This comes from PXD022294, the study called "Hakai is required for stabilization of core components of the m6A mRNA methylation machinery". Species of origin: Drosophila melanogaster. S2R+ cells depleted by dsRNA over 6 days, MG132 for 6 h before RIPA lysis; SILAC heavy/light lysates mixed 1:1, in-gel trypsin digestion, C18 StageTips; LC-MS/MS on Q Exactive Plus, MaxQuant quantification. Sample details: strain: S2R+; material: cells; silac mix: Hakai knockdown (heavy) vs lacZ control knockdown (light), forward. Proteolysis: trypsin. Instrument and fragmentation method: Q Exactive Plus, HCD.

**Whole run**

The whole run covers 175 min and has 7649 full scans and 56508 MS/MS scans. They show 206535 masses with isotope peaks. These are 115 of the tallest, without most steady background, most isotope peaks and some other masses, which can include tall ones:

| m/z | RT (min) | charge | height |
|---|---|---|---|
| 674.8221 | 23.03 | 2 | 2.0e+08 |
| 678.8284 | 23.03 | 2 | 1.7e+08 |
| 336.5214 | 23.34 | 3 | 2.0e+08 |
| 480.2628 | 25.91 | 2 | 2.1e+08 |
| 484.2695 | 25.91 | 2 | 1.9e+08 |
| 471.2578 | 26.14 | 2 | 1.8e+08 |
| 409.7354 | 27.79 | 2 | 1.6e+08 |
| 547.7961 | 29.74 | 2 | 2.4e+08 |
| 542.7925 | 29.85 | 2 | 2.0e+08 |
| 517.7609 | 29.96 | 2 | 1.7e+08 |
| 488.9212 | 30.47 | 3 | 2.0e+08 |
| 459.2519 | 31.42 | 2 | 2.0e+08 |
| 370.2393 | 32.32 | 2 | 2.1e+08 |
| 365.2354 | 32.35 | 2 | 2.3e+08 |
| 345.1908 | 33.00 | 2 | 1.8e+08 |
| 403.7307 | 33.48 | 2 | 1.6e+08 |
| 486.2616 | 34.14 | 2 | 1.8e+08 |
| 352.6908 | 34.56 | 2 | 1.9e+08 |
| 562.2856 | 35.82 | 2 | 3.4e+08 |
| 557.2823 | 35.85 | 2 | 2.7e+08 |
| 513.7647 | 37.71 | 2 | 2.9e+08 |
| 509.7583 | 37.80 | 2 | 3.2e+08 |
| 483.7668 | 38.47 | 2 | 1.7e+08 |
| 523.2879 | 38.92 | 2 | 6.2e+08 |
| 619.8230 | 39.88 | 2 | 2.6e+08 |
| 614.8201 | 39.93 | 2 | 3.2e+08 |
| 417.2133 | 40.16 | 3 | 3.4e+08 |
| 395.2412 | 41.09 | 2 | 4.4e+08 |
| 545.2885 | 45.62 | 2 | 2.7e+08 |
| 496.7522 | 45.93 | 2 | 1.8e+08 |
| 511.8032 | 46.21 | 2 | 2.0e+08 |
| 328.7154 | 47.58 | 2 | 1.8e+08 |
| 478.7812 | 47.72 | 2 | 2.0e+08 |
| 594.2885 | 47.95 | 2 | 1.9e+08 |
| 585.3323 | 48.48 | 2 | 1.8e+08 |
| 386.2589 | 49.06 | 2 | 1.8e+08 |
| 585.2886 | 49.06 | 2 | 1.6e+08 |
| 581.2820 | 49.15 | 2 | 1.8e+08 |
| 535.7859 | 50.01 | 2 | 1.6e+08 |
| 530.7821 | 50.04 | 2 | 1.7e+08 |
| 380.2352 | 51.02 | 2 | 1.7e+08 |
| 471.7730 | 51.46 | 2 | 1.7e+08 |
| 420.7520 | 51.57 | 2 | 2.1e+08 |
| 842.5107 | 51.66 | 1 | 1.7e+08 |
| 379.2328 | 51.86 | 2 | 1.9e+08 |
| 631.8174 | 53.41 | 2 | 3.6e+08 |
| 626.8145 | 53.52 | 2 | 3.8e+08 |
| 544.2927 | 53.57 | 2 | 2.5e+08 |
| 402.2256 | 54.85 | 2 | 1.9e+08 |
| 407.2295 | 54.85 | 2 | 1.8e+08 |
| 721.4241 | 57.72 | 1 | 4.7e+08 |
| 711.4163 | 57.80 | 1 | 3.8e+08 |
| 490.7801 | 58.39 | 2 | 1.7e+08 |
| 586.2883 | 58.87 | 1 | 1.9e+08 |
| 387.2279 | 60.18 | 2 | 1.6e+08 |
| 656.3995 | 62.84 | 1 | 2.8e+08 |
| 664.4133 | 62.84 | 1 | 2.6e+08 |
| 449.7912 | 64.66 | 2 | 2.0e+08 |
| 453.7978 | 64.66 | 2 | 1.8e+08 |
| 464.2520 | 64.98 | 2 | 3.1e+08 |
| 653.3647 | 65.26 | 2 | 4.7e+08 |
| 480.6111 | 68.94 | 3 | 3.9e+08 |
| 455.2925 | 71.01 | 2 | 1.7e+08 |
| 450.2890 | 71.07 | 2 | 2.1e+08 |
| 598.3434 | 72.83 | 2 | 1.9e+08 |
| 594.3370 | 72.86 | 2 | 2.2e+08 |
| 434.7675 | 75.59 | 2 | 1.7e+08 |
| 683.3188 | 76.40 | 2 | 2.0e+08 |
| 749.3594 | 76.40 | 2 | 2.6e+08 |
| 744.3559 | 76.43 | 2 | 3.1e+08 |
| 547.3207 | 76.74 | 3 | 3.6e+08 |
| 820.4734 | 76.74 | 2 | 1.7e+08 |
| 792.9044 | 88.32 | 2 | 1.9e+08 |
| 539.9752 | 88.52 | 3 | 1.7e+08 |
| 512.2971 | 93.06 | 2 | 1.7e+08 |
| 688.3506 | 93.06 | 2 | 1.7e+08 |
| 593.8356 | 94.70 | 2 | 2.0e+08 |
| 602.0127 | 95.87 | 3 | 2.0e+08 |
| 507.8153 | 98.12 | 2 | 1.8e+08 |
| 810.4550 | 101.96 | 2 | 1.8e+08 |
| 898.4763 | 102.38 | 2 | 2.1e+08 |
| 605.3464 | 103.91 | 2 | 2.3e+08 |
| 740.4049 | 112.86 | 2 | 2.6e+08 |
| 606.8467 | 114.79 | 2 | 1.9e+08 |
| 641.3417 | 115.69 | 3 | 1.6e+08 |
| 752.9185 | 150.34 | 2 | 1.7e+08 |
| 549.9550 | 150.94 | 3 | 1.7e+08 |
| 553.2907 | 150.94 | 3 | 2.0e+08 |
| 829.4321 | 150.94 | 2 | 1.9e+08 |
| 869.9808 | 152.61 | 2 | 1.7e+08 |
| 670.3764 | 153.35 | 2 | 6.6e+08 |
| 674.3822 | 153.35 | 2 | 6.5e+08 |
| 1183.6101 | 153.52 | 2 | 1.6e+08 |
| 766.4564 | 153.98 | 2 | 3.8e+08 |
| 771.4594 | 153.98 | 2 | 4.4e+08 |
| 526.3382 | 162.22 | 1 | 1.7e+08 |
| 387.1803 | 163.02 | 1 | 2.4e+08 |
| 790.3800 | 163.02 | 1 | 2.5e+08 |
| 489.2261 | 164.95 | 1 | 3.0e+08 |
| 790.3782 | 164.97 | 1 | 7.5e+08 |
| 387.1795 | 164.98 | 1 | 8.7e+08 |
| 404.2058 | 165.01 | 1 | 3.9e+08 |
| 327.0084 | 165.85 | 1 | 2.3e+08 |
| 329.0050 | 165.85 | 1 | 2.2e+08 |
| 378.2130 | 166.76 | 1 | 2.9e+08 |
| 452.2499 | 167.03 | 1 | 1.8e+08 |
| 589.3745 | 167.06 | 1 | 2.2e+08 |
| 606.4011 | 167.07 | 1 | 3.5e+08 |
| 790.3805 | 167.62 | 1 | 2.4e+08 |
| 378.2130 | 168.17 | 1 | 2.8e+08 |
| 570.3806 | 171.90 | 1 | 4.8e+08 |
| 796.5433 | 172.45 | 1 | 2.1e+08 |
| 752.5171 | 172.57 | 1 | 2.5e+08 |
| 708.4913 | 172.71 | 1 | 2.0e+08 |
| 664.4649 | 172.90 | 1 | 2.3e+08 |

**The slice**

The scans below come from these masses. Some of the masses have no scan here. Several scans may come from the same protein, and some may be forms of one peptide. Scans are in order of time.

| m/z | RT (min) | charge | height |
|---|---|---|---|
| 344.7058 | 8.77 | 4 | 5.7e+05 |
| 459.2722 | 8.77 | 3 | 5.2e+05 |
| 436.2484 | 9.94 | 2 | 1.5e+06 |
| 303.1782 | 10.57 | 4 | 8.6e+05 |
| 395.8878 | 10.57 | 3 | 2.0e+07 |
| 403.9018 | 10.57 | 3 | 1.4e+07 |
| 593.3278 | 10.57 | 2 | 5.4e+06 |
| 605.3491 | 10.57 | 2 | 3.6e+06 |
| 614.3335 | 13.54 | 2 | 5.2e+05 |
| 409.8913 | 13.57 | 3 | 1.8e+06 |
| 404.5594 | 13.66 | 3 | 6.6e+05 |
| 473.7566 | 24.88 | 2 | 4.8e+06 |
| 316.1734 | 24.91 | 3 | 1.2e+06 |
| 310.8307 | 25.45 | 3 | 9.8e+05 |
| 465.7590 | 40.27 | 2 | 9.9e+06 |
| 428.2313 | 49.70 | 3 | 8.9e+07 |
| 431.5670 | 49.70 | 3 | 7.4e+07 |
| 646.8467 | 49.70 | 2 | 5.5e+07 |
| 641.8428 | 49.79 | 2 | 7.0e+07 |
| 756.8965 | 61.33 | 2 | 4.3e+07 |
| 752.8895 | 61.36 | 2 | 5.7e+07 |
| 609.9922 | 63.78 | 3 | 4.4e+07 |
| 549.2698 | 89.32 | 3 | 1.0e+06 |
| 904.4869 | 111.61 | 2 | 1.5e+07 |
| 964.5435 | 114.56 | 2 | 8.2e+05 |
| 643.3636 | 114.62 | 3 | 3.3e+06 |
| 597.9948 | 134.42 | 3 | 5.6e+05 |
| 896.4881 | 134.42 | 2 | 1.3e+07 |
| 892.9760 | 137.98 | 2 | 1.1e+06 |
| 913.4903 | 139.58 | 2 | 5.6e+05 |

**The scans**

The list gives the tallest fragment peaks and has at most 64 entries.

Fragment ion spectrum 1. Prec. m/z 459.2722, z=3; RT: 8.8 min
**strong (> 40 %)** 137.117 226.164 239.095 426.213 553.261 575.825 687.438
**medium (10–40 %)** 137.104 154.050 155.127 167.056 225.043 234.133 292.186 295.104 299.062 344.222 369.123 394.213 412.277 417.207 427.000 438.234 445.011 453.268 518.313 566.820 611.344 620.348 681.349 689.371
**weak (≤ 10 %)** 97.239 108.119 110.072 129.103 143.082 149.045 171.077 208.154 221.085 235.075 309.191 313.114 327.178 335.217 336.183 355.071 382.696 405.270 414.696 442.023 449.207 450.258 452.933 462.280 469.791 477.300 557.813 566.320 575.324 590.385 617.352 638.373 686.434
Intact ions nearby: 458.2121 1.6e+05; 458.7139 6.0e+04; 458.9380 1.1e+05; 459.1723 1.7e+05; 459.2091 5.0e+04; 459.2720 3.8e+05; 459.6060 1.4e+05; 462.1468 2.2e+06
Best candidate: R(+10)AAEDK(+8)PLK(+8)DAK(+8)
Assignment confidence: almost certain
Source protein: Adenosylhomocysteinase-like 1 (AhcyL1, Q9VZX9)
Marked peaks: 137.117 -> y1-H2O | 143.082 -> internal-AA | 155.127 -> y1 | 208.154 -> y2-H2O | 226.164 -> y2 | 309.191 -> b3 | 335.217 -> y6-H2O++ | 336.183 -> b6-H2O++ | 344.222 -> y6++ | 412.277 -> y7++ | 438.234 -> b4 | 450.258 -> b8++ | 453.268 -> prec-H2O+++ | 462.280 -> internal-DK(+8)PL | 469.791 -> y8++ | 477.300 -> y4 | 518.313 -> b9++ | 553.261 -> b5 | 566.820 -> b10-H2O++ | 575.825 -> b10++ | 590.385 -> y5 | 611.344 -> b11++ | 687.438 -> y6 | 689.371 -> b6

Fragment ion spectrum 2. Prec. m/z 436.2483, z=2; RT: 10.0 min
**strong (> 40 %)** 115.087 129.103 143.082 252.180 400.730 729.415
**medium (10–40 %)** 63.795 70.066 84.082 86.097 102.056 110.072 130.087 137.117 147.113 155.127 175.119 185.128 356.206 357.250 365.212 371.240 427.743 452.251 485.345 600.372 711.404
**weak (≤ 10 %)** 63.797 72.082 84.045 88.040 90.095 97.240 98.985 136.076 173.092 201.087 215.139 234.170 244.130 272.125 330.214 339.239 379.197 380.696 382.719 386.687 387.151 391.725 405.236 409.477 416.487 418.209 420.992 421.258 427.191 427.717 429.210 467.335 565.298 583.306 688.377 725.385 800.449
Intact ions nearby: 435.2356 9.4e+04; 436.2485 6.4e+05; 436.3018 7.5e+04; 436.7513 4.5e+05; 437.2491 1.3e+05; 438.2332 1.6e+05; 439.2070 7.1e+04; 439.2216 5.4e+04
Best candidate: AAEDKPLK
Assignment confidence: almost certain
Source protein: Adenosylhomocysteinase-like 1 (AhcyL1, Q9VZX9)
Marked peaks: 70.066 -> imm. P | 84.045 -> imm. E-H2O | 84.082 -> imm. K-NH3 | 86.097 -> imm. L/I | 88.040 -> imm. D | 102.056 -> imm. E | 115.087 -> a2 | 129.103 -> y1-H2O | 130.087 -> y1-NH3 | 143.082 -> b2 | 147.113 -> y1 | 173.092 -> internal-AE-CO | 201.087 -> internal-AE | 244.130 -> a3 | 272.125 -> b3 | 339.239 -> y3-H2O | 356.206 -> y6-H2O++ | 357.250 -> y3 | 365.212 -> y6++ | 387.151 -> b4 | 391.725 -> y7-H2O++ | 400.730 -> y7++ | 467.335 -> y4-H2O | 485.345 -> y4 | 600.372 -> y5 | 711.404 -> y6-H2O | 725.385 -> b7 | 729.415 -> y6 | 800.449 -> y7

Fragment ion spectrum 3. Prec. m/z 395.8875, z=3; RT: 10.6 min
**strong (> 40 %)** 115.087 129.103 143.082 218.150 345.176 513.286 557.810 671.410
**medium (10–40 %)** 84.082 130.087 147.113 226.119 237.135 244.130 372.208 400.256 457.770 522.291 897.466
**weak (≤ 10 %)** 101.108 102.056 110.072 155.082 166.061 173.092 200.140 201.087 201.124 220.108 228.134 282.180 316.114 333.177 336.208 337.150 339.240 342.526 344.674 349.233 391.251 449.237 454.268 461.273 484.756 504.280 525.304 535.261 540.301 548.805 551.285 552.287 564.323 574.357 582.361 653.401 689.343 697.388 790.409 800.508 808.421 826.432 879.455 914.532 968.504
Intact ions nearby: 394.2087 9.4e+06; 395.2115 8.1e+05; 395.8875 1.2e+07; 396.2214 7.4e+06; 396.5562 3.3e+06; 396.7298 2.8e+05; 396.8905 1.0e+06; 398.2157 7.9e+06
Against scan 2, this peptide measures about 314.16 Da heavier. Shared peaks include that scan's b2 and y1. Shifted by that mass, divided by the ion's charge: scan 2's y3 to 671.410 (y6 here), y5 to 914.532 (y8 here), y6++ to 522.291 (y9++ here), y7++ to 557.810 (y10++ here).
Best candidate: AAEDKPLKDAK
Assignment confidence: almost certain
Source protein: Adenosylhomocysteinase-like 1 (AhcyL1, Q9VZX9)
Marked peaks: 84.082 -> imm. K-NH3 | 101.108 -> imm. K | 102.056 -> imm. E | 115.087 -> a2 | 129.103 -> y1-H2O | 130.087 -> y1-NH3 | 143.082 -> b2 | 147.113 -> y1 | 173.092 -> internal-AE-CO | 200.140 -> y2-H2O | 201.087 -> internal-AE | 201.124 -> y2-NH3 | 218.150 -> y2 | 244.130 -> a3 | 316.114 -> internal-AED | 333.177 -> y3 | 336.208 -> y6++ | 339.240 -> internal-KPL | 372.208 -> y10+++ | 391.251 -> y7-H2O++ | 400.256 -> y7++ | 454.268 -> internal-DKPL | 457.770 -> y8++ | 461.273 -> y4 | 484.756 -> b9++ | 513.286 -> y9-H2O++ | 522.291 -> y9++ | 525.304 -> internal-PLKDA | 548.805 -> y10-H2O++ | 557.810 -> y10++ | 574.357 -> y5 | 653.401 -> y6-H2O | 671.410 -> y6 | 914.532 -> y8 | 968.504 -> b9

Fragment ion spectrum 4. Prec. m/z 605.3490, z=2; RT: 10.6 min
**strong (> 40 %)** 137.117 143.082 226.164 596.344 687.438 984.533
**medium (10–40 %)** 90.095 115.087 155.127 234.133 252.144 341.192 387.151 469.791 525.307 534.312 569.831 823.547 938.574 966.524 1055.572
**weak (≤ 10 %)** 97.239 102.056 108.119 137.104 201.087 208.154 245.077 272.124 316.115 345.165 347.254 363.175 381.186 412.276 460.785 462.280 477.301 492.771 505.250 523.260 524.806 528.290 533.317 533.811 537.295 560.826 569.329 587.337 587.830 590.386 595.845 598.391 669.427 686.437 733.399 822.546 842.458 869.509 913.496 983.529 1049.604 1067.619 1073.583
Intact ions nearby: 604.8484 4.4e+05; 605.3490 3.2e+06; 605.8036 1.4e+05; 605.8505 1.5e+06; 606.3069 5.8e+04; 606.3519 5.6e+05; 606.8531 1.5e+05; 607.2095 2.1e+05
Compared with scan 3, the neutral mass is about 24.04 Da heavier. Shared peaks include scan 3's b2. Moved by the same mass, divided by the ion's charge: scan 3's y7++ to 412.276, y8 to 938.574, y8++ to 469.791, y9++ to 534.312, y10++ to 569.831.
Best candidate: AAEDK(+8)PLK(+8)DAK(+8)
Assignment confidence: almost certain
Source protein: Adenosylhomocysteinase-like 1 (AhcyL1, Q9VZX9)
Marked peaks: 102.056 -> imm. E | 115.087 -> a2 | 137.117 -> y1-H2O | 143.082 -> b2 | 155.127 -> y1 | 201.087 -> internal-AE | 208.154 -> y2-H2O | 226.164 -> y2 | 245.077 -> internal-ED | 252.144 -> internal-DK(+8) | 272.124 -> b3 | 316.115 -> internal-AED | 341.192 -> y3 | 347.254 -> internal-K(+8)PL | 363.175 -> internal-EDK(+8)-H2O | 381.186 -> internal-EDK(+8) | 387.151 -> b4 | 412.276 -> y7++ | 460.785 -> y8-H2O++ | 462.280 -> internal-DK(+8)PL | 469.791 -> y8++ | 477.301 -> y4 | 492.771 -> b9++ | 505.250 -> b5-H2O | 523.260 -> b5 | 525.307 -> y9-H2O++ | 528.290 -> b10++ | 533.317 -> internal-PLK(+8)DA | 534.312 -> y9++ | 560.826 -> y10-H2O++ | 569.831 -> y10++ | 590.386 -> y5 | 596.344 -> prec-H2O++ | 669.427 -> y6-H2O | 687.438 -> y6 | 733.399 -> b7 | 823.547 -> y7 | 869.509 -> b8 | 938.574 -> y8 | 966.524 -> b9-H2O | 984.533 -> b9 | 1049.604 -> y9-H2O | 1055.572 -> b10 | 1067.619 -> y9

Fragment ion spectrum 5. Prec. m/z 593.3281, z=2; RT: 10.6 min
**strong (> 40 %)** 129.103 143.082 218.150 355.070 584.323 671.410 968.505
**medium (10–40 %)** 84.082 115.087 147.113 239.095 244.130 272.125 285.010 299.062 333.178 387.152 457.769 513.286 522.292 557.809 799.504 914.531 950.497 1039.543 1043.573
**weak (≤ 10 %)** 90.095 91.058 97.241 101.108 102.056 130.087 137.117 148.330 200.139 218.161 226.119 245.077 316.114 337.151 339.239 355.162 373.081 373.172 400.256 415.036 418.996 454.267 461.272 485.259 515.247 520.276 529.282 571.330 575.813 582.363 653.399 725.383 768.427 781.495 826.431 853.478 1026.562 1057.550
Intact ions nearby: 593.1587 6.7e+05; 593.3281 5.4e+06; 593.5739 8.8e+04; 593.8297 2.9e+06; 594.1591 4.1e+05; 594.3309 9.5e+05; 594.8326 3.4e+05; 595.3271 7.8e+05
The same neutral mass as scan 3, in a different charge state and at about the same time. The peaks in common include scan 3's y3, y4, y6, y7++, y8, y8++, y9++ and y10++.
Best candidate: AAEDKPLKDAK
Assignment confidence: almost certain
Source protein: Adenosylhomocysteinase-like 1 (AhcyL1, Q9VZX9)
Marked peaks: 84.082 -> imm. K-NH3 | 101.108 -> imm. K | 102.056 -> imm. E | 115.087 -> a2 | 129.103 -> y1-H2O | 130.087 -> y1-NH3 | 143.082 -> b2 | 147.113 -> y1 | 200.139 -> y2-H2O | 218.150 -> y2 | 244.130 -> a3 | 245.077 -> internal-ED | 272.125 -> b3 | 316.114 -> internal-AED | 333.178 -> y3 | 339.239 -> internal-KPL | 355.162 -> internal-EDK-H2O | 373.172 -> internal-EDK | 387.152 -> b4 | 400.256 -> y7++ | 454.267 -> internal-DKPL | 457.769 -> y8++ | 461.272 -> y4 | 513.286 -> y9-H2O++ | 515.247 -> b5 | 520.276 -> b10++ | 522.292 -> y9++ | 557.809 -> y10++ | 584.323 -> prec-H2O++ | 653.399 -> y6-H2O | 671.410 -> y6 | 725.383 -> b7 | 781.495 -> y7-H2O | 799.504 -> y7 | 853.478 -> b8 | 914.531 -> y8 | 950.497 -> b9-H2O | 968.505 -> b9 | 1039.543 -> b10 | 1043.573 -> y9

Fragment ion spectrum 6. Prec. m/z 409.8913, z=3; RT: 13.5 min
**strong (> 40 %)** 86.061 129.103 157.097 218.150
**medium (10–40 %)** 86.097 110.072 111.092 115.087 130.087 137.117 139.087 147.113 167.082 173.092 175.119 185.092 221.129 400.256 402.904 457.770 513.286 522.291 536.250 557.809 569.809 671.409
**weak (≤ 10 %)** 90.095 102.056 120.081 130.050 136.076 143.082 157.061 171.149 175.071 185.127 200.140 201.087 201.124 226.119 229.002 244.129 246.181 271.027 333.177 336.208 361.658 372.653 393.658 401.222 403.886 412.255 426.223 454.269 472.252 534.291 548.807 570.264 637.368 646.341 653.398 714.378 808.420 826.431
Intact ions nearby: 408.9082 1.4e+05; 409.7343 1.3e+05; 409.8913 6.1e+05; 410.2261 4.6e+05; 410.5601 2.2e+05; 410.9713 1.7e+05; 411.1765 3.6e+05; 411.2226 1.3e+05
Against scan 5, this peptide measures about 42.01 Da heavier. Recurring here: that scan's y1, y2, y3, y6, y7++, y8++, y9++ and y10++. Moved by the same mass: scan 5's b2 to 185.092.
Best candidate: (ac)-AAEDKPLKDAK
Assignment confidence: highly likely
Source protein: Adenosylhomocysteinase-like 1 (AhcyL1, Q9VZX9)
Marked peaks: 86.061 -> a1 | 86.097 -> imm. L/I | 102.056 -> imm. E | 129.103 -> y1-H2O | 130.087 -> y1-NH3 | 147.113 -> y1 | 157.097 -> a2 | 167.082 -> b2-H2O | 173.092 -> internal-AE-CO | 185.092 -> b2 | 200.140 -> y2-H2O | 201.087 -> internal-AE | 201.124 -> y2-NH3 | 218.150 -> y2 | 244.129 -> internal-DK | 333.177 -> y3 | 336.208 -> y6++ | 400.256 -> y7++ | 403.886 -> prec-H2O+++ | 454.269 -> internal-DKPL | 457.770 -> y8++ | 513.286 -> y9-H2O++ | 522.291 -> y9++ | 548.807 -> y10-H2O++ | 557.809 -> y10++ | 653.398 -> y6-H2O | 671.409 -> y6

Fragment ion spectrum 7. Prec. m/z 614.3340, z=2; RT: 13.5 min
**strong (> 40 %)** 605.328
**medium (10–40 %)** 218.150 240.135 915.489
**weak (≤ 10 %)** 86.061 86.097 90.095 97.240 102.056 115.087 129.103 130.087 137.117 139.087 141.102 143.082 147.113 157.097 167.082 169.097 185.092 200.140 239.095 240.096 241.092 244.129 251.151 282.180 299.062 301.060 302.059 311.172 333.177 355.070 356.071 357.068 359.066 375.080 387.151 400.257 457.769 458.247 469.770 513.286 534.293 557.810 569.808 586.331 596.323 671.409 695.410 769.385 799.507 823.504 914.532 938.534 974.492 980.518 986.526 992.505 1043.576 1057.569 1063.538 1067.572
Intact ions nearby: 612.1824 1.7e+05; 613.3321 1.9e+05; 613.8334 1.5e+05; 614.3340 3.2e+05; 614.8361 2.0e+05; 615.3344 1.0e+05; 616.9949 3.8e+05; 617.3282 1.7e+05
The same neutral mass as scan 6, at another charge and at about the same time. Shared peaks include that scan's b2, y1, y2, y3, y6, y7++, y8++ and y10++.
Best candidate: (ac)-AAEDKPLKDAK
Assignment confidence: highly likely
Source protein: Adenosylhomocysteinase-like 1 (AhcyL1, Q9VZX9)
Marked peaks: 86.061 -> a1 | 86.097 -> imm. L/I | 102.056 -> imm. E | 129.103 -> y1-H2O | 130.087 -> y1-NH3 | 147.113 -> y1 | 157.097 -> a2 | 167.082 -> b2-H2O | 185.092 -> b2 | 200.140 -> y2-H2O | 218.150 -> y2 | 244.129 -> internal-DK | 333.177 -> y3 | 400.257 -> y7++ | 457.769 -> y8++ | 513.286 -> y9-H2O++ | 557.810 -> y10++ | 605.328 -> prec-H2O++ | 671.409 -> y6 | 799.507 -> y7 | 914.532 -> y8 | 992.505 -> b9-H2O | 1043.576 -> y9 | 1063.538 -> b10-H2O

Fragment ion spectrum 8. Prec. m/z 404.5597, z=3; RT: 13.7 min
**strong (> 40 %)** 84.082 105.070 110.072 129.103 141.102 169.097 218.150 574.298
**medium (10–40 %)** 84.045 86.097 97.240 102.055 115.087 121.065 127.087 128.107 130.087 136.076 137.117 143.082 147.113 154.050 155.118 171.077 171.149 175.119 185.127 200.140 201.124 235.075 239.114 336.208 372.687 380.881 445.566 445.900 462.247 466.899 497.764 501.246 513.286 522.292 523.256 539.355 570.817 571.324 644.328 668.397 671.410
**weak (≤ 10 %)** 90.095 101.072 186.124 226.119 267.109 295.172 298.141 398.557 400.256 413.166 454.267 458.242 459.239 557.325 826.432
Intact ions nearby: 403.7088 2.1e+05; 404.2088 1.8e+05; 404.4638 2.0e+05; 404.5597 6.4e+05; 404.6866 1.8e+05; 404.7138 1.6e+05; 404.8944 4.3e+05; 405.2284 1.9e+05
Against scan 5, the neutral mass is about 26.02 Da heavier. Shared peaks include that scan's y1, y2, y6, y7++ and y9++. Shifted by that mass: that scan's b2 to 169.097, b3 to 298.141, b4 to 413.166.
Best candidate: (+26)-AAEDKPLKDAK
Assignment confidence: more likely than not
Source protein: Adenosylhomocysteinase-like 1 (AhcyL1, Q9VZX9), if the peptide is right
Marked peaks: 84.045 -> imm. E-H2O | 84.082 -> imm. K-NH3 | 86.097 -> imm. L/I | 102.055 -> imm. E | 129.103 -> y1-H2O | 130.087 -> y1-NH3 | 141.102 -> a2 | 147.113 -> y1 | 169.097 -> b2 | 200.140 -> y2-H2O | 201.124 -> y2-NH3 | 218.150 -> y2 | 298.141 -> b3 | 336.208 -> y6++ | 398.557 -> prec-H2O+++ | 400.256 -> y7++ | 413.166 -> b4 | 454.267 -> internal-DKPL | 497.764 -> b9++ | 513.286 -> y9-H2O++ | 522.292 -> y9++ | 523.256 -> b5-H2O | 557.325 -> y5-NH3 | 671.410 -> y6

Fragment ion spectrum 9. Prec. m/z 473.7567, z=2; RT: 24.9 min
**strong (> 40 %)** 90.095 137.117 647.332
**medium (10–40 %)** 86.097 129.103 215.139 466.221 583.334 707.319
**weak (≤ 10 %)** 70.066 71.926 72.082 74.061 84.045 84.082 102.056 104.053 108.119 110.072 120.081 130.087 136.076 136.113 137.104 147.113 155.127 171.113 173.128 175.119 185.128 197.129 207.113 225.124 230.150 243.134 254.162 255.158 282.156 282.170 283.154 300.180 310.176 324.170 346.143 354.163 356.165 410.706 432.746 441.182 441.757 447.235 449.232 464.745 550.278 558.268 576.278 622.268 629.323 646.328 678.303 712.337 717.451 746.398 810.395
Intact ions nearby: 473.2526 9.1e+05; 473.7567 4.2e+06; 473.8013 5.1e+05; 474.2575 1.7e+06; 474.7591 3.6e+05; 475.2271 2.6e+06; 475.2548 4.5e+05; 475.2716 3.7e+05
Best candidate: K(+8)YPTM(ox)FK(+8)
Assignment confidence: almost certain
Source protein: Adenosylhomocysteinase-like 1 (AhcyL1, Q9VZX9)
Marked peaks: 70.066 -> imm. P | 74.061 -> imm. T | 104.053 -> imm. M | 120.081 -> imm. F | 136.076 -> imm. Y | 137.117 -> y1-H2O | 155.127 -> y1 | 282.170 -> b2-H2O | 283.154 -> b2-NH3 | 300.180 -> b2 | 324.170 -> y5++ | 346.143 -> internal-PTM(ox) | 441.757 -> prec-CH4SO++ | 449.232 -> y3 | 550.278 -> y4 | 583.334 -> y5-CH4SO | 629.323 -> y5-H2O | 647.332 -> y5 | 746.398 -> y6-CH4SO | 810.395 -> y6

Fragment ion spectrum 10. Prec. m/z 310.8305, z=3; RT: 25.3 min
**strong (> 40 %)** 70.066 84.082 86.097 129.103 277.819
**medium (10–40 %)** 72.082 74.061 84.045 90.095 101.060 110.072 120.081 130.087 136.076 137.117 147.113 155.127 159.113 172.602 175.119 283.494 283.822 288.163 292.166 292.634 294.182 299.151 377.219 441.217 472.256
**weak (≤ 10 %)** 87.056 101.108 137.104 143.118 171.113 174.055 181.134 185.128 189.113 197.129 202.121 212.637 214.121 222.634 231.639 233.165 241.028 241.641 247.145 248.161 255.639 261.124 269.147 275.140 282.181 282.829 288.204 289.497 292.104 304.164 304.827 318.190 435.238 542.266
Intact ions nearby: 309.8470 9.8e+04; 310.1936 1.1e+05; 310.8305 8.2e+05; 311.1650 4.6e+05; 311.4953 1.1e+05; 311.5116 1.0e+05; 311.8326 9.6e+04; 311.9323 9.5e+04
Best candidate: KYPTM(ox)FK
Assignment confidence: almost certain
Source protein: Adenosylhomocysteinase-like 1 (AhcyL1, Q9VZX9)
Marked peaks: 70.066 -> imm. P | 74.061 -> y1++ | 84.082 -> imm. K-NH3 | 101.108 -> a1 | 120.081 -> imm. F | 129.103 -> y1-H2O | 130.087 -> y1-NH3 | 136.076 -> imm. Y | 147.113 -> y1 | 275.140 -> b2-NH3 | 289.497 -> prec-CH4SO+++ | 292.166 -> b2 | 294.182 -> y2 | 304.827 -> prec-H2O+++ | 377.219 -> y3-CH4SO | 441.217 -> y3 | 472.256 -> b4-H2O | 542.266 -> y4

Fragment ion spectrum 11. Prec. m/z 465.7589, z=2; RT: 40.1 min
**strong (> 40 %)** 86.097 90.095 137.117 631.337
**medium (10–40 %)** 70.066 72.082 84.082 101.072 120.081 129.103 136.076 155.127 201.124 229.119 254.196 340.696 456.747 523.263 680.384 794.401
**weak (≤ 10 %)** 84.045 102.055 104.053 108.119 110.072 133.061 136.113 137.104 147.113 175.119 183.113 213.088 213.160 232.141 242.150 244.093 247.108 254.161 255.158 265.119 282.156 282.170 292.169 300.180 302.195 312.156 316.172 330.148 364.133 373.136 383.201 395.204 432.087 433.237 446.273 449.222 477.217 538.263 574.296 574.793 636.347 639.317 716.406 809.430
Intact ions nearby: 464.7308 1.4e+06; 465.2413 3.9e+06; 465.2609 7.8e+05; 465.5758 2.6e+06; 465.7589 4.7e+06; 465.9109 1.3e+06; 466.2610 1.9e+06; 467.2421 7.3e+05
Against scan 9, this peptide measures about 16.00 Da lighter. Shared peaks include that scan's b2 and y1. Moved by the same mass, divided by the ion's charge: scan 9's y3 to 433.237, y5 to 631.337, y5++ to 316.172, y6 to 794.401.
Best candidate: K(+8)YPTMFK(+8)
Assignment confidence: almost certain
Source protein: Adenosylhomocysteinase-like 1 (AhcyL1, Q9VZX9)
Marked peaks: 70.066 -> imm. P | 104.053 -> imm. M | 120.081 -> imm. F | 136.076 -> imm. Y | 137.117 -> y1-H2O | 155.127 -> y1 | 282.170 -> b2-H2O | 300.180 -> b2 | 302.195 -> y2 | 316.172 -> y5++ | 330.148 -> internal-PTM | 433.237 -> y3 | 477.217 -> internal-PTMF | 631.337 -> y5 | 794.401 -> y6

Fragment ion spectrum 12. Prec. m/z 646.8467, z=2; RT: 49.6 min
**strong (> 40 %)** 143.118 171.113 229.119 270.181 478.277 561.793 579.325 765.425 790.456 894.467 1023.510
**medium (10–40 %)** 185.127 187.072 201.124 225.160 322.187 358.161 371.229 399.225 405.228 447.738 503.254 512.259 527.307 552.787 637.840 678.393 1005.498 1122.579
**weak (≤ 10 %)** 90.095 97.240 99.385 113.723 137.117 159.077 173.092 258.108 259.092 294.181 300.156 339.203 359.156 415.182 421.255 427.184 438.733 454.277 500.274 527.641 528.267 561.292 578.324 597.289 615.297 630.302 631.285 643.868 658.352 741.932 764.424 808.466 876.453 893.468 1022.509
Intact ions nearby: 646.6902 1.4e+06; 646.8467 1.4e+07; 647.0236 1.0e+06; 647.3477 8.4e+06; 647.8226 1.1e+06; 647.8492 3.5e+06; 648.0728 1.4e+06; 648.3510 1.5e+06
Best candidate: GIVEESVTGVHR(+10)
Assignment confidence: almost certain
Source protein: Adenosylhomocysteinase-like 1 (AhcyL1, Q9VZX9) (or a close relative)
Marked peaks: 143.118 -> a2 | 159.077 -> internal-TG | 171.113 -> b2 | 185.127 -> y1 | 201.124 -> internal-VT | 229.119 -> internal-VE | 259.092 -> internal-EE | 270.181 -> b3 | 322.187 -> y2 | 358.161 -> internal-VEE | 371.229 -> a4 | 399.225 -> b4 | 421.255 -> y3 | 438.733 -> y8-H2O++ | 447.738 -> y8++ | 478.277 -> y4 | 500.274 -> a5 | 503.254 -> y9-H2O++ | 512.259 -> y9++ | 528.267 -> b5 | 552.787 -> y10-H2O++ | 561.793 -> y10++ | 579.325 -> y5 | 597.289 -> b6-H2O | 615.297 -> b6 | 637.840 -> prec-H2O++ | 678.393 -> y6 | 765.425 -> y7 | 876.453 -> y8-H2O | 894.467 -> y8 | 1005.498 -> y9-H2O | 1023.510 -> y9 | 1122.579 -> y10

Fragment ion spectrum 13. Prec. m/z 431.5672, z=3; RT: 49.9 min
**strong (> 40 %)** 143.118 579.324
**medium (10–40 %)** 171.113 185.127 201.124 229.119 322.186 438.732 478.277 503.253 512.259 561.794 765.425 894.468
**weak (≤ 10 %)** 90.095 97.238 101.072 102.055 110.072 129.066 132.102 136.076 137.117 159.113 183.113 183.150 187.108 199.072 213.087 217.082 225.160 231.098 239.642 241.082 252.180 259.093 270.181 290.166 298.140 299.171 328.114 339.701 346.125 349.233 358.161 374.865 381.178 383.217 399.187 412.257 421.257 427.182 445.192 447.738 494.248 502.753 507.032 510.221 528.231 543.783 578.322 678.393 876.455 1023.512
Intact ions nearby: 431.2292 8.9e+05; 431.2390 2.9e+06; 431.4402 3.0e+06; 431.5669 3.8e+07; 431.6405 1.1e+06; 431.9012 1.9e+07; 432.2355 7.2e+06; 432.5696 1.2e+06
The same neutral mass as scan 12, in a different charge state and at about the same time. Recurring here: scan 12's y5, y6, y7, y8, y8++, y9, y9++ and y10++.
Best candidate: GIVEESVTGVHR(+10)
Assignment confidence: almost certain
Source protein: Adenosylhomocysteinase-like 1 (AhcyL1, Q9VZX9) (or a close relative)
Marked peaks: 102.055 -> imm. E | 110.072 -> imm. H | 143.118 -> a2 | 159.113 -> internal-SV-CO | 171.113 -> b2 | 183.113 -> internal-VT-H2O | 185.127 -> y1 | 187.108 -> internal-SV | 199.072 -> internal-ES-H2O | 201.124 -> internal-VT | 217.082 -> internal-ES | 229.119 -> internal-VE | 231.098 -> internal-EE-CO | 239.642 -> y4++ | 241.082 -> internal-EE-H2O | 259.093 -> internal-EE | 270.181 -> b3 | 290.166 -> y5++ | 322.186 -> y2 | 328.114 -> internal-EES-H2O | 339.701 -> y6++ | 346.125 -> internal-EES | 358.161 -> internal-VEE | 374.865 -> y10+++ | 383.217 -> y7++ | 421.257 -> y3 | 438.732 -> y8-H2O++ | 445.192 -> internal-VEES | 447.738 -> y8++ | 478.277 -> y4 | 503.253 -> y9-H2O++ | 512.259 -> y9++ | 561.794 -> y10++ | 579.324 -> y5 | 678.393 -> y6 | 765.425 -> y7 | 876.455 -> y8-H2O | 894.468 -> y8 | 1023.512 -> y9

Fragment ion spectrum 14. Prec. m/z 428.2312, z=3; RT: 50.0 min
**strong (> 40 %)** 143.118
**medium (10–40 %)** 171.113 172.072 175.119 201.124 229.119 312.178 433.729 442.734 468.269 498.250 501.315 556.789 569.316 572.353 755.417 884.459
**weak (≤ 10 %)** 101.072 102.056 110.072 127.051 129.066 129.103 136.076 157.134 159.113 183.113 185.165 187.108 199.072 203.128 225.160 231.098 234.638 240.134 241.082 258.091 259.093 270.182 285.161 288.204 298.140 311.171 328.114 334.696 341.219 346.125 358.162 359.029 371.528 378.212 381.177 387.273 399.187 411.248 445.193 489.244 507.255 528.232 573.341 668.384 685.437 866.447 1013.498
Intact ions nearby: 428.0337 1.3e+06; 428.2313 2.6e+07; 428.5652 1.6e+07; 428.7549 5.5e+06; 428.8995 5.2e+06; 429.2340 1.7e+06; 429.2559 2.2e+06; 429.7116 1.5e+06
Compared with scan 12, the neutral mass is about 10.01 Da lighter. Shared peaks include that scan's b2 and b3. Shifted by that mass: scan 12's y1 to 175.119, y2 to 312.178, y3 to 411.248, y4 to 468.269, y5 to 569.316.
Best candidate: GIVEESVTGVHR
Assignment confidence: almost certain
Source protein: Adenosylhomocysteinase-like 1 (AhcyL1, Q9VZX9) (or a close relative)
Marked peaks: 102.056 -> imm. E | 110.072 -> imm. H | 143.118 -> a2 | 159.113 -> internal-SV-CO | 171.113 -> b2 | 175.119 -> y1 | 183.113 -> internal-VT-H2O | 187.108 -> internal-SV | 201.124 -> internal-VT | 229.119 -> internal-VE | 231.098 -> internal-EE-CO | 234.638 -> y4++ | 241.082 -> internal-EE-H2O | 259.093 -> internal-EE | 270.182 -> b3 | 285.161 -> y5++ | 312.178 -> y2 | 328.114 -> internal-EES-H2O | 334.696 -> y6++ | 346.125 -> internal-EES | 358.162 -> internal-VEE | 371.528 -> y10+++ | 378.212 -> y7++ | 411.248 -> y3 | 433.729 -> y8-H2O++ | 442.734 -> y8++ | 445.193 -> internal-VEES | 468.269 -> y4 | 498.250 -> y9-H2O++ | 507.255 -> y9++ | 556.789 -> y10++ | 569.316 -> y5 | 668.384 -> y6 | 755.417 -> y7 | 866.447 -> y8-H2O | 884.459 -> y8 | 1013.498 -> y9

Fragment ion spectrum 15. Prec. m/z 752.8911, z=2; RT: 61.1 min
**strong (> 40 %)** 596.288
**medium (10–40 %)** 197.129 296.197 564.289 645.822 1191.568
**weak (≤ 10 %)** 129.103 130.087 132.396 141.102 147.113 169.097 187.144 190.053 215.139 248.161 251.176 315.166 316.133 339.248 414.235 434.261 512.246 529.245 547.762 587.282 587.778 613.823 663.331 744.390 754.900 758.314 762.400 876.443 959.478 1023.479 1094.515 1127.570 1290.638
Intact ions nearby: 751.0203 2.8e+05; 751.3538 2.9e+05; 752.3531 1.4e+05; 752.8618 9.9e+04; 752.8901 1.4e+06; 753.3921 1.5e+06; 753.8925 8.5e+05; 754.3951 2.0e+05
Best candidate: LTVPAM(ox)NVNDSVTK
Assignment confidence: almost certain
Source protein: Adenosylhomocysteinase-like 1 (AhcyL1, Q9VZX9)
Marked peaks: 129.103 -> y1-H2O | 130.087 -> y1-NH3 | 141.102 -> internal-PA-CO | 147.113 -> y1 | 169.097 -> internal-PA | 187.144 -> a2 | 197.129 -> b2-H2O | 215.139 -> b2 | 248.161 -> y2 | 296.197 -> b3-H2O | 316.133 -> internal-PAM(ox) | 434.261 -> y4 | 512.246 -> y9++ | 529.245 -> internal-PAM(ox)NV | 547.762 -> y10++ | 564.289 -> y11-CH4SO++ | 587.282 -> y11-H2O++ | 587.778 -> y11-NH3++ | 596.288 -> y11++ | 613.823 -> y12-CH4SO++ | 645.822 -> y12++ | 663.331 -> y6 | 744.390 -> y7-H2O | 762.400 -> y7 | 876.443 -> y8 | 959.478 -> y9-CH4SO | 1023.479 -> y9 | 1094.515 -> y10 | 1127.570 -> y11-CH4SO | 1191.568 -> y11 | 1290.638 -> y12

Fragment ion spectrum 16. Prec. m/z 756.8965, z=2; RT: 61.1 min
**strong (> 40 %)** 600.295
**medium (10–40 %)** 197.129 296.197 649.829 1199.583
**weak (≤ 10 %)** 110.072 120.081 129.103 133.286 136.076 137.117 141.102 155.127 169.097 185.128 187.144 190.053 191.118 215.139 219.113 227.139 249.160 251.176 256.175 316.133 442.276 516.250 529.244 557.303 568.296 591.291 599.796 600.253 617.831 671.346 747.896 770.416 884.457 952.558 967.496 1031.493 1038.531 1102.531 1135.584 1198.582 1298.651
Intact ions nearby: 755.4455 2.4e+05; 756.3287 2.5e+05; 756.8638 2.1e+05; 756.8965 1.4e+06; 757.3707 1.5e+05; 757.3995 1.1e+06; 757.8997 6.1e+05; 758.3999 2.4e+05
Against scan 15, the neutral mass is about 8.01 Da heavier. Shared peaks include that scan's b2. Shifted by that mass: scan 15's y1 to 155.127, y2 to 256.175, y4 to 442.276, y6 to 671.346, y7 to 770.416.
Best candidate: LTVPAM(ox)NVNDSVTK(+8)
Assignment confidence: almost certain
Source protein: Adenosylhomocysteinase-like 1 (AhcyL1, Q9VZX9)
Marked peaks: 137.117 -> y1-H2O | 141.102 -> internal-PA-CO | 155.127 -> y1 | 169.097 -> internal-PA | 187.144 -> a2 | 197.129 -> b2-H2O | 215.139 -> b2 | 256.175 -> y2 | 296.197 -> b3-H2O | 316.133 -> internal-PAM(ox) | 442.276 -> y4 | 516.250 -> y9++ | 529.244 -> internal-PAM(ox)NV | 557.303 -> y5 | 568.296 -> y11-CH4SO++ | 591.291 -> y11-H2O++ | 600.295 -> y11++ | 617.831 -> y12-CH4SO++ | 649.829 -> y12++ | 671.346 -> y6 | 747.896 -> prec-H2O++ | 770.416 -> y7 | 884.457 -> y8 | 967.496 -> y9-CH4SO | 1031.493 -> y9 | 1038.531 -> y10-CH4SO | 1102.531 -> y10 | 1135.584 -> y11-CH4SO | 1199.583 -> y11 | 1298.651 -> y12

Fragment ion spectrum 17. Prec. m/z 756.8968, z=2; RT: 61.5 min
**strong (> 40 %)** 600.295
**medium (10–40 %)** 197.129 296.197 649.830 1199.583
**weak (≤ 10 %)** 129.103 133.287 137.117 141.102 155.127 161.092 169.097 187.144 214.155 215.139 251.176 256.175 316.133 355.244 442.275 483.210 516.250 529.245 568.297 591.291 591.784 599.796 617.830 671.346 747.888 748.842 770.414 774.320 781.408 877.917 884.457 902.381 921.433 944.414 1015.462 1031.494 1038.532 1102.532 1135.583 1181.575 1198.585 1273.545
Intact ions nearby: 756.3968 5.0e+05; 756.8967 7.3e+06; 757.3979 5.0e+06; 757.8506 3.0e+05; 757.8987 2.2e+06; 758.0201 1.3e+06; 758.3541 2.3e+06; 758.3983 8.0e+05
Same precursor as scan 16 and at about the same time. Recurring here: scan 16's y7, y8, y9, y9++, y10, y11, y11++ and y12++.
Best candidate: LTVPAM(ox)NVNDSVTK(+8)
Assignment confidence: almost certain
Source protein: Adenosylhomocysteinase-like 1 (AhcyL1, Q9VZX9)
Marked peaks: 137.117 -> y1-H2O | 141.102 -> internal-PA-CO | 155.127 -> y1 | 169.097 -> internal-PA | 187.144 -> a2 | 197.129 -> b2-H2O | 215.139 -> b2 | 256.175 -> y2 | 296.197 -> b3-H2O | 316.133 -> internal-PAM(ox) | 355.244 -> y3 | 442.275 -> y4 | 516.250 -> y9++ | 529.245 -> internal-PAM(ox)NV | 568.297 -> y11-CH4SO++ | 591.291 -> y11-H2O++ | 591.784 -> y11-NH3++ | 600.295 -> y11++ | 617.830 -> y12-CH4SO++ | 649.830 -> y12++ | 671.346 -> y6 | 747.888 -> prec-H2O++ | 770.414 -> y7 | 884.457 -> y8 | 1031.494 -> y9 | 1038.532 -> y10-CH4SO | 1102.532 -> y10 | 1135.583 -> y11-CH4SO | 1181.575 -> y11-H2O | 1199.583 -> y11

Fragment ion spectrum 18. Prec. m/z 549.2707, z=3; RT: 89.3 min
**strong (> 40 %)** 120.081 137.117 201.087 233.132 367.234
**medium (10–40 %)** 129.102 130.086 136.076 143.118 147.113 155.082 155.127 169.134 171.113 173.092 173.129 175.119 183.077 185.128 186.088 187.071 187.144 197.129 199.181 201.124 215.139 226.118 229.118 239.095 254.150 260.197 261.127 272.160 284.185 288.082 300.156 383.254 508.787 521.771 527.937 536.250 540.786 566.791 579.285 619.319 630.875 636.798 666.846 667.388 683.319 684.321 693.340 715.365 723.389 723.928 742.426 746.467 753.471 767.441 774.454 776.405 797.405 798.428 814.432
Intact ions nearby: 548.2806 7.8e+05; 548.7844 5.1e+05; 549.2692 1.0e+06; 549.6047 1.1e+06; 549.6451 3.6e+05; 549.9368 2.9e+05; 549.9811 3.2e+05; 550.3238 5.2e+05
Best candidate: M(ox)ILDDGGDATHLMLK
Assignment confidence: almost certain
Source protein: Adenosylhomocysteinase-like 1 (AhcyL1, Q9VZX9)
Marked peaks: 129.102 -> y1-H2O | 130.086 -> y1-NH3 | 147.113 -> y1 | 197.129 -> b2-CH4SO | 233.132 -> a2 | 260.197 -> y2 | 261.127 -> b2 | 288.082 -> internal-DDG | 521.771 -> y10++ | 527.937 -> prec-CH4SO+++ | 579.285 -> y11++ | 636.798 -> y12++ | 693.340 -> y13++ | 742.426 -> y6

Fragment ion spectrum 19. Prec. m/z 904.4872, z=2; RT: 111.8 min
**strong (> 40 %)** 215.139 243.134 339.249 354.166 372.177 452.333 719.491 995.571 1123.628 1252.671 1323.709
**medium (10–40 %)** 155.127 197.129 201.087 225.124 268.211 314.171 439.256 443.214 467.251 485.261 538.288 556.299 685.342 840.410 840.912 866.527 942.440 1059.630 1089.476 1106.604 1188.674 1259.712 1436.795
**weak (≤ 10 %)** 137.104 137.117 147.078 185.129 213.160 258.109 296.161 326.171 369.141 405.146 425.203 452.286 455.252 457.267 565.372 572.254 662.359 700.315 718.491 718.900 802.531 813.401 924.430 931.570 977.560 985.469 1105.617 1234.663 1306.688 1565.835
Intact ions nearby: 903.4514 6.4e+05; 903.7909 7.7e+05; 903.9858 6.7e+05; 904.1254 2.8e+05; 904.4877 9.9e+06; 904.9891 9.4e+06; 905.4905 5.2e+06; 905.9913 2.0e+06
Best candidate: EIEIAEQEM(ox)PGIIALK(+8)
Assignment confidence: almost certain
Source protein: Adenosylhomocysteinase-like 1 (AhcyL1, Q9VZX9)
Marked peaks: 137.117 -> y1-H2O | 155.127 -> y1 | 185.129 -> internal-IA | 201.087 -> internal-AE | 215.139 -> a2 | 225.124 -> b2-H2O | 243.134 -> b2 | 258.109 -> internal-EQ | 268.211 -> y2 | 296.161 -> internal-EIA-H2O | 314.171 -> internal-EIA | 339.249 -> y3 | 354.166 -> b3-H2O | 372.177 -> b3 | 405.146 -> internal-QEM(ox) | 443.214 -> internal-EIAE | 452.286 -> internal-PGIIA | 452.333 -> y4 | 457.267 -> a4 | 467.251 -> b4-H2O | 485.261 -> b4 | 538.288 -> b5-H2O | 556.299 -> b5 | 565.372 -> internal-PGIIAL | 662.359 -> y12++ | 685.342 -> b6 | 718.900 -> y13++ | 719.491 -> y7 | 802.531 -> y8-CH4SO | 813.401 -> b7 | 866.527 -> y8 | 924.430 -> b8-H2O | 931.570 -> y9-CH4SO | 942.440 -> b8 | 977.560 -> y9-H2O | 995.571 -> y9 | 1059.630 -> y10-CH4SO | 1089.476 -> b9 | 1105.617 -> y10-H2O | 1106.604 -> y10-NH3 | 1123.628 -> y10 | 1188.674 -> y11-CH4SO | 1234.663 -> y11-H2O | 1252.671 -> y11 | 1259.712 -> y12-CH4SO | 1306.688 -> y12-NH3 | 1323.709 -> y12 | 1436.795 -> y13 | 1565.835 -> y14

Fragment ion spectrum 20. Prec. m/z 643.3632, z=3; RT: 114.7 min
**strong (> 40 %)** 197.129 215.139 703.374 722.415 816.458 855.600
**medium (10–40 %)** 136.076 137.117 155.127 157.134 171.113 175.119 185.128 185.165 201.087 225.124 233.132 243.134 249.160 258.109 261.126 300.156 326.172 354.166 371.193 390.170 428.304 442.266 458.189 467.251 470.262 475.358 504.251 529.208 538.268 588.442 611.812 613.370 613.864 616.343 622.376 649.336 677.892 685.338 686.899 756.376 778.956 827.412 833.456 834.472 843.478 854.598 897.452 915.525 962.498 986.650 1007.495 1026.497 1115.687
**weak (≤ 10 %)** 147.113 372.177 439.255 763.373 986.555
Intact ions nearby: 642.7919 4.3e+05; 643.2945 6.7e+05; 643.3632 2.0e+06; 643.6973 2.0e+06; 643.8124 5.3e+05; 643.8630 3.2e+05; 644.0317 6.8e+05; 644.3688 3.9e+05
Against scan 19, the neutral mass is about 120.11 Da heavier. Recurring here: scan 19's b2, b3, b6 and y1. Moved by the same mass, divided by the ion's charge: scan 19's y8 to 986.650 (y9 here), y9 to 1115.687 (y10 here), y12++ to 722.415 (y13++ here), y13++ to 778.956 (y14++ here).
Best candidate: EIEIAEQEMPGIIALK(+8)K(+8)
Assignment confidence: almost certain
Source protein: Adenosylhomocysteinase-like 1 (AhcyL1, Q9VZX9)
Marked peaks: 137.117 -> y1-H2O | 155.127 -> y1 | 157.134 -> internal-IA-CO | 171.113 -> internal-GI | 185.128 -> internal-IA | 201.087 -> internal-AE | 215.139 -> a2 | 225.124 -> b2-H2O | 243.134 -> b2 | 258.109 -> internal-EQ | 354.166 -> b3-H2O | 372.177 -> b3 | 428.304 -> y8++ | 458.189 -> internal-AEQE | 467.251 -> b4-H2O | 475.358 -> y4 | 588.442 -> y5 | 613.370 -> y11-H2O++ | 613.864 -> y11-NH3++ | 622.376 -> y11++ | 677.892 -> y12-H2O++ | 685.338 -> b6 | 686.899 -> y12++ | 722.415 -> y13++ | 778.956 -> y14++ | 834.472 -> y15-H2O++ | 843.478 -> y15++ | 855.600 -> y8 | 986.650 -> y9 | 1115.687 -> y10

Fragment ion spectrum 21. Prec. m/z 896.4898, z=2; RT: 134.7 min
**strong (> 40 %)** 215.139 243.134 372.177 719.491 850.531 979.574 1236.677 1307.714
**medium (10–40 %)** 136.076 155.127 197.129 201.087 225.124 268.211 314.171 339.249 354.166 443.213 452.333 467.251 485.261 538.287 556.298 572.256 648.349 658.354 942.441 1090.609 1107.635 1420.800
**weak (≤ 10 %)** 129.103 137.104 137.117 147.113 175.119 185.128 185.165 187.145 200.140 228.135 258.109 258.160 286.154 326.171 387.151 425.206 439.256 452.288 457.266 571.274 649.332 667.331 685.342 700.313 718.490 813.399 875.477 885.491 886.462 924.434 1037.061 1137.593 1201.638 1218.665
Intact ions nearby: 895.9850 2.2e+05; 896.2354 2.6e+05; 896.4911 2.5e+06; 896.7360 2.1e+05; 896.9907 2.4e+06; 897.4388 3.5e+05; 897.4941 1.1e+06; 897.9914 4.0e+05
Compared with scan 19, this peptide measures about 15.99 Da lighter. Recurring here: scan 19's b6, b7, b8, y1, y2, y3, y4 and y7. Moved by the same mass: scan 19's y8 to 850.531, y9 to 979.574, y10 to 1107.635, y11 to 1236.677, y12 to 1307.714.
Best candidate: EIEIAEQEMPGIIALK(+8)
Assignment confidence: almost certain
Source protein: Adenosylhomocysteinase-like 1 (AhcyL1, Q9VZX9)
Marked peaks: 137.117 -> y1-H2O | 155.127 -> y1 | 185.128 -> internal-IA | 201.087 -> internal-AE | 215.139 -> a2 | 225.124 -> b2-H2O | 243.134 -> b2 | 258.109 -> internal-EQ | 268.211 -> y2 | 314.171 -> internal-EIA | 339.249 -> y3 | 354.166 -> b3-H2O | 372.177 -> b3 | 387.151 -> internal-EQE | 443.213 -> internal-EIAE | 452.288 -> internal-PGIIA | 452.333 -> y4 | 457.266 -> a4 | 467.251 -> b4-H2O | 485.261 -> b4 | 538.287 -> b5-H2O | 556.298 -> b5 | 667.331 -> b6-H2O | 685.342 -> b6 | 719.491 -> y7 | 813.399 -> b7 | 850.531 -> y8 | 924.434 -> b8-H2O | 942.441 -> b8 | 979.574 -> y9 | 1090.609 -> y10-NH3 | 1107.635 -> y10 | 1218.665 -> y11-H2O | 1236.677 -> y11 | 1307.714 -> y12 | 1420.800 -> y13

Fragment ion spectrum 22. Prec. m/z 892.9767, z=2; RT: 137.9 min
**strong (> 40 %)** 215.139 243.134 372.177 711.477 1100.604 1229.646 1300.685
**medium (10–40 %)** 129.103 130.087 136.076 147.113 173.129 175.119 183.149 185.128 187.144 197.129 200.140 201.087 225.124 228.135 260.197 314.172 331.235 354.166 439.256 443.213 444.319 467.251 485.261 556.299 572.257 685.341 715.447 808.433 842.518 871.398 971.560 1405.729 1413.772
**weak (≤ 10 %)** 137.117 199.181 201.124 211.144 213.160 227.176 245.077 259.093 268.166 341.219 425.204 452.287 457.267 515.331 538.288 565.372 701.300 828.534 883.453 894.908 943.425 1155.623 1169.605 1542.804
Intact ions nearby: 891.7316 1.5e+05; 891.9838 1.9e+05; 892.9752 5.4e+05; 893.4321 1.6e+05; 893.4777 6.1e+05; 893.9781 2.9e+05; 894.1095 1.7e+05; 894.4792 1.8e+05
Compared with scan 21, this peptide measures about 7.03 Da lighter. Recurring here: that scan's b2, b3, b4, b5 and b6. Moved by the same mass: that scan's y10 to 1100.604, y11 to 1229.646, y12 to 1300.685, y13 to 1413.772.
Best candidate: EIEIAEQ(deam)EMPGIIALK
Assignment confidence: almost certain
Source protein: Adenosylhomocysteinase-like 1 (AhcyL1, Q9VZX9)
Marked peaks: 129.103 -> y1-H2O | 130.087 -> y1-NH3 | 147.113 -> y1 | 185.128 -> internal-IA | 199.181 -> internal-II-CO | 201.087 -> internal-AE | 215.139 -> a2 | 225.124 -> b2-H2O | 227.176 -> internal-II | 243.134 -> b2 | 259.093 -> internal-EQ(deam) | 260.197 -> y2 | 268.166 -> internal-PGI | 314.172 -> internal-EIA | 331.235 -> y3 | 354.166 -> b3-H2O | 372.177 -> b3 | 443.213 -> internal-EIAE | 444.319 -> y4 | 452.287 -> internal-PGIIA | 457.267 -> a4 | 467.251 -> b4-H2O | 485.261 -> b4 | 538.288 -> b5-H2O | 556.299 -> b5 | 565.372 -> internal-PGIIAL | 685.341 -> b6 | 711.477 -> y7 | 842.518 -> y8 | 943.425 -> b8 | 971.560 -> y9 | 1100.604 -> y10 | 1229.646 -> y11 | 1300.685 -> y12 | 1413.772 -> y13 | 1542.804 -> y14

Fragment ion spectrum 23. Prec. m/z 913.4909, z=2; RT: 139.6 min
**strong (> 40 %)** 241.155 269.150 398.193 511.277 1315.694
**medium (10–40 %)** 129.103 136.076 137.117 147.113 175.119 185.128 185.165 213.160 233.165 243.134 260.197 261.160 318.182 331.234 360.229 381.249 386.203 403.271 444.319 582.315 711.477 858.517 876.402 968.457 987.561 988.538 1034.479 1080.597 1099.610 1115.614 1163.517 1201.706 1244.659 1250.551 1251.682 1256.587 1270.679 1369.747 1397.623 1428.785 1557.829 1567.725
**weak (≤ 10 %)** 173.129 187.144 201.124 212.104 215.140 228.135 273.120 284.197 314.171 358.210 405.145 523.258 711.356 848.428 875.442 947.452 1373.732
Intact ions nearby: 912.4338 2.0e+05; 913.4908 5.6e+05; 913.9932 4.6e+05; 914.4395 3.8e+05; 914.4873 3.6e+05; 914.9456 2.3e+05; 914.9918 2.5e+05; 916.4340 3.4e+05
Relative to scan 22, the neutral mass is about 41.03 Da heavier. The peaks in common include that scan's y1, y2, y3, y4 and y7.
Best candidate: (+26)-EIEIAEQEM(ox)PGIIALK
Assignment confidence: highly likely
Source protein: Adenosylhomocysteinase-like 1 (AhcyL1, Q9VZX9)
Marked peaks: 129.103 -> y1-H2O | 147.113 -> y1 | 185.128 -> internal-IA | 215.140 -> internal-IE-CO | 241.155 -> a2 | 243.134 -> internal-IE | 260.197 -> y2 | 269.150 -> b2 | 284.197 -> internal-GII | 314.171 -> internal-EIA | 331.234 -> y3 | 381.249 -> internal-PGII | 398.193 -> b3 | 405.145 -> internal-QEM(ox) | 444.319 -> y4 | 511.277 -> b4 | 582.315 -> b5 | 711.356 -> b6 | 711.477 -> y7 | 858.517 -> y8 | 968.457 -> b8 | 987.561 -> y9 | 1115.614 -> y10 | 1244.659 -> y11 | 1315.694 -> y12 | 1428.785 -> y13 | 1557.829 -> y14

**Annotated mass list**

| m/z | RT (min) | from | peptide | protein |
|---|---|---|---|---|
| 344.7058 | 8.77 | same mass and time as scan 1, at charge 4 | R(+10)AAEDK(+8)PLK(+8)DAK(+8) | AhcyL1 |
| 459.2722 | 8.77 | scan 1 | R(+10)AAEDK(+8)PLK(+8)DAK(+8) | AhcyL1 |
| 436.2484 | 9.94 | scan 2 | AAEDKPLK | AhcyL1 |
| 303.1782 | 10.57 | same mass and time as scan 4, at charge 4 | AAEDK(+8)PLK(+8)DAK(+8) | AhcyL1 |
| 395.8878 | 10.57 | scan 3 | AAEDKPLKDAK | AhcyL1 |
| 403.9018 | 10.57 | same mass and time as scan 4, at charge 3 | AAEDK(+8)PLK(+8)DAK(+8) | AhcyL1 |
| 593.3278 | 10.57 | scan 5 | AAEDKPLKDAK | AhcyL1 |
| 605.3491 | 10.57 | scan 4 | AAEDK(+8)PLK(+8)DAK(+8) | AhcyL1 |
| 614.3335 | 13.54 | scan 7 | (ac)-AAEDKPLKDAK | AhcyL1 |
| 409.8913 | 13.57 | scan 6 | (ac)-AAEDKPLKDAK | AhcyL1 |
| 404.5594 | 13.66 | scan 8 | (+26)-AAEDKPLKDAK (uncertain) | AhcyL1, if the peptide is right |
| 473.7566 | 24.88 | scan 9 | K(+8)YPTM(ox)FK(+8) | AhcyL1 |
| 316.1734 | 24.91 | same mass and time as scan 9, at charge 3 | K(+8)YPTM(ox)FK(+8) | AhcyL1 |
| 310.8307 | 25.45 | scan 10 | KYPTM(ox)FK | AhcyL1 |
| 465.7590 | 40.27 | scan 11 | K(+8)YPTMFK(+8) | AhcyL1 |
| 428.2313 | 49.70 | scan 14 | GIVEESVTGVHR | AhcyL1 (or a close relative) |
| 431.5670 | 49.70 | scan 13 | GIVEESVTGVHR(+10) | AhcyL1 (or a close relative) |
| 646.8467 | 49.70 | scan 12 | GIVEESVTGVHR(+10) | AhcyL1 (or a close relative) |
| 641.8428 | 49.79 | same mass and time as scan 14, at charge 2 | GIVEESVTGVHR | AhcyL1 (or a close relative) |
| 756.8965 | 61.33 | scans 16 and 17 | LTVPAM(ox)NVNDSVTK(+8) | AhcyL1 |
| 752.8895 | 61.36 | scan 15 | LTVPAM(ox)NVNDSVTK | AhcyL1 |
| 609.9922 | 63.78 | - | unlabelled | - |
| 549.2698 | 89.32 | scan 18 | M(ox)ILDDGGDATHLMLK | AhcyL1 |
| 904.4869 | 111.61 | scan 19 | EIEIAEQEM(ox)PGIIALK(+8) | AhcyL1 |
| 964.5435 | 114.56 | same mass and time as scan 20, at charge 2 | EIEIAEQEMPGIIALK(+8)K(+8) | AhcyL1 |
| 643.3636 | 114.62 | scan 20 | EIEIAEQEMPGIIALK(+8)K(+8) | AhcyL1 |
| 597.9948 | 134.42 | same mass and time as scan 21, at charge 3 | EIEIAEQEMPGIIALK(+8) | AhcyL1 |
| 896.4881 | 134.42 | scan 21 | EIEIAEQEMPGIIALK(+8) | AhcyL1 |
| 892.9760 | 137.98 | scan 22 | EIEIAEQ(deam)EMPGIIALK | AhcyL1 |
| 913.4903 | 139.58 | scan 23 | (+26)-EIEIAEQEM(ox)PGIIALK | AhcyL1 |

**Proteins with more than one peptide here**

- Scans 1, 2, 3, 4, 5, 6, 7, 9, 10, 11, 12, 13, 14, 15, 16, 17, 18, 19, 20, 21, 22 and 23: 9 peptides of Adenosylhomocysteinase-like 1 (AhcyL1, Q9VZX9). These scans cover residues 110-138, 216-237, 241-252 and 262-275 of its 521 residues. 1 of the peptides could also come from a close relative. Scan 8 may belong here too.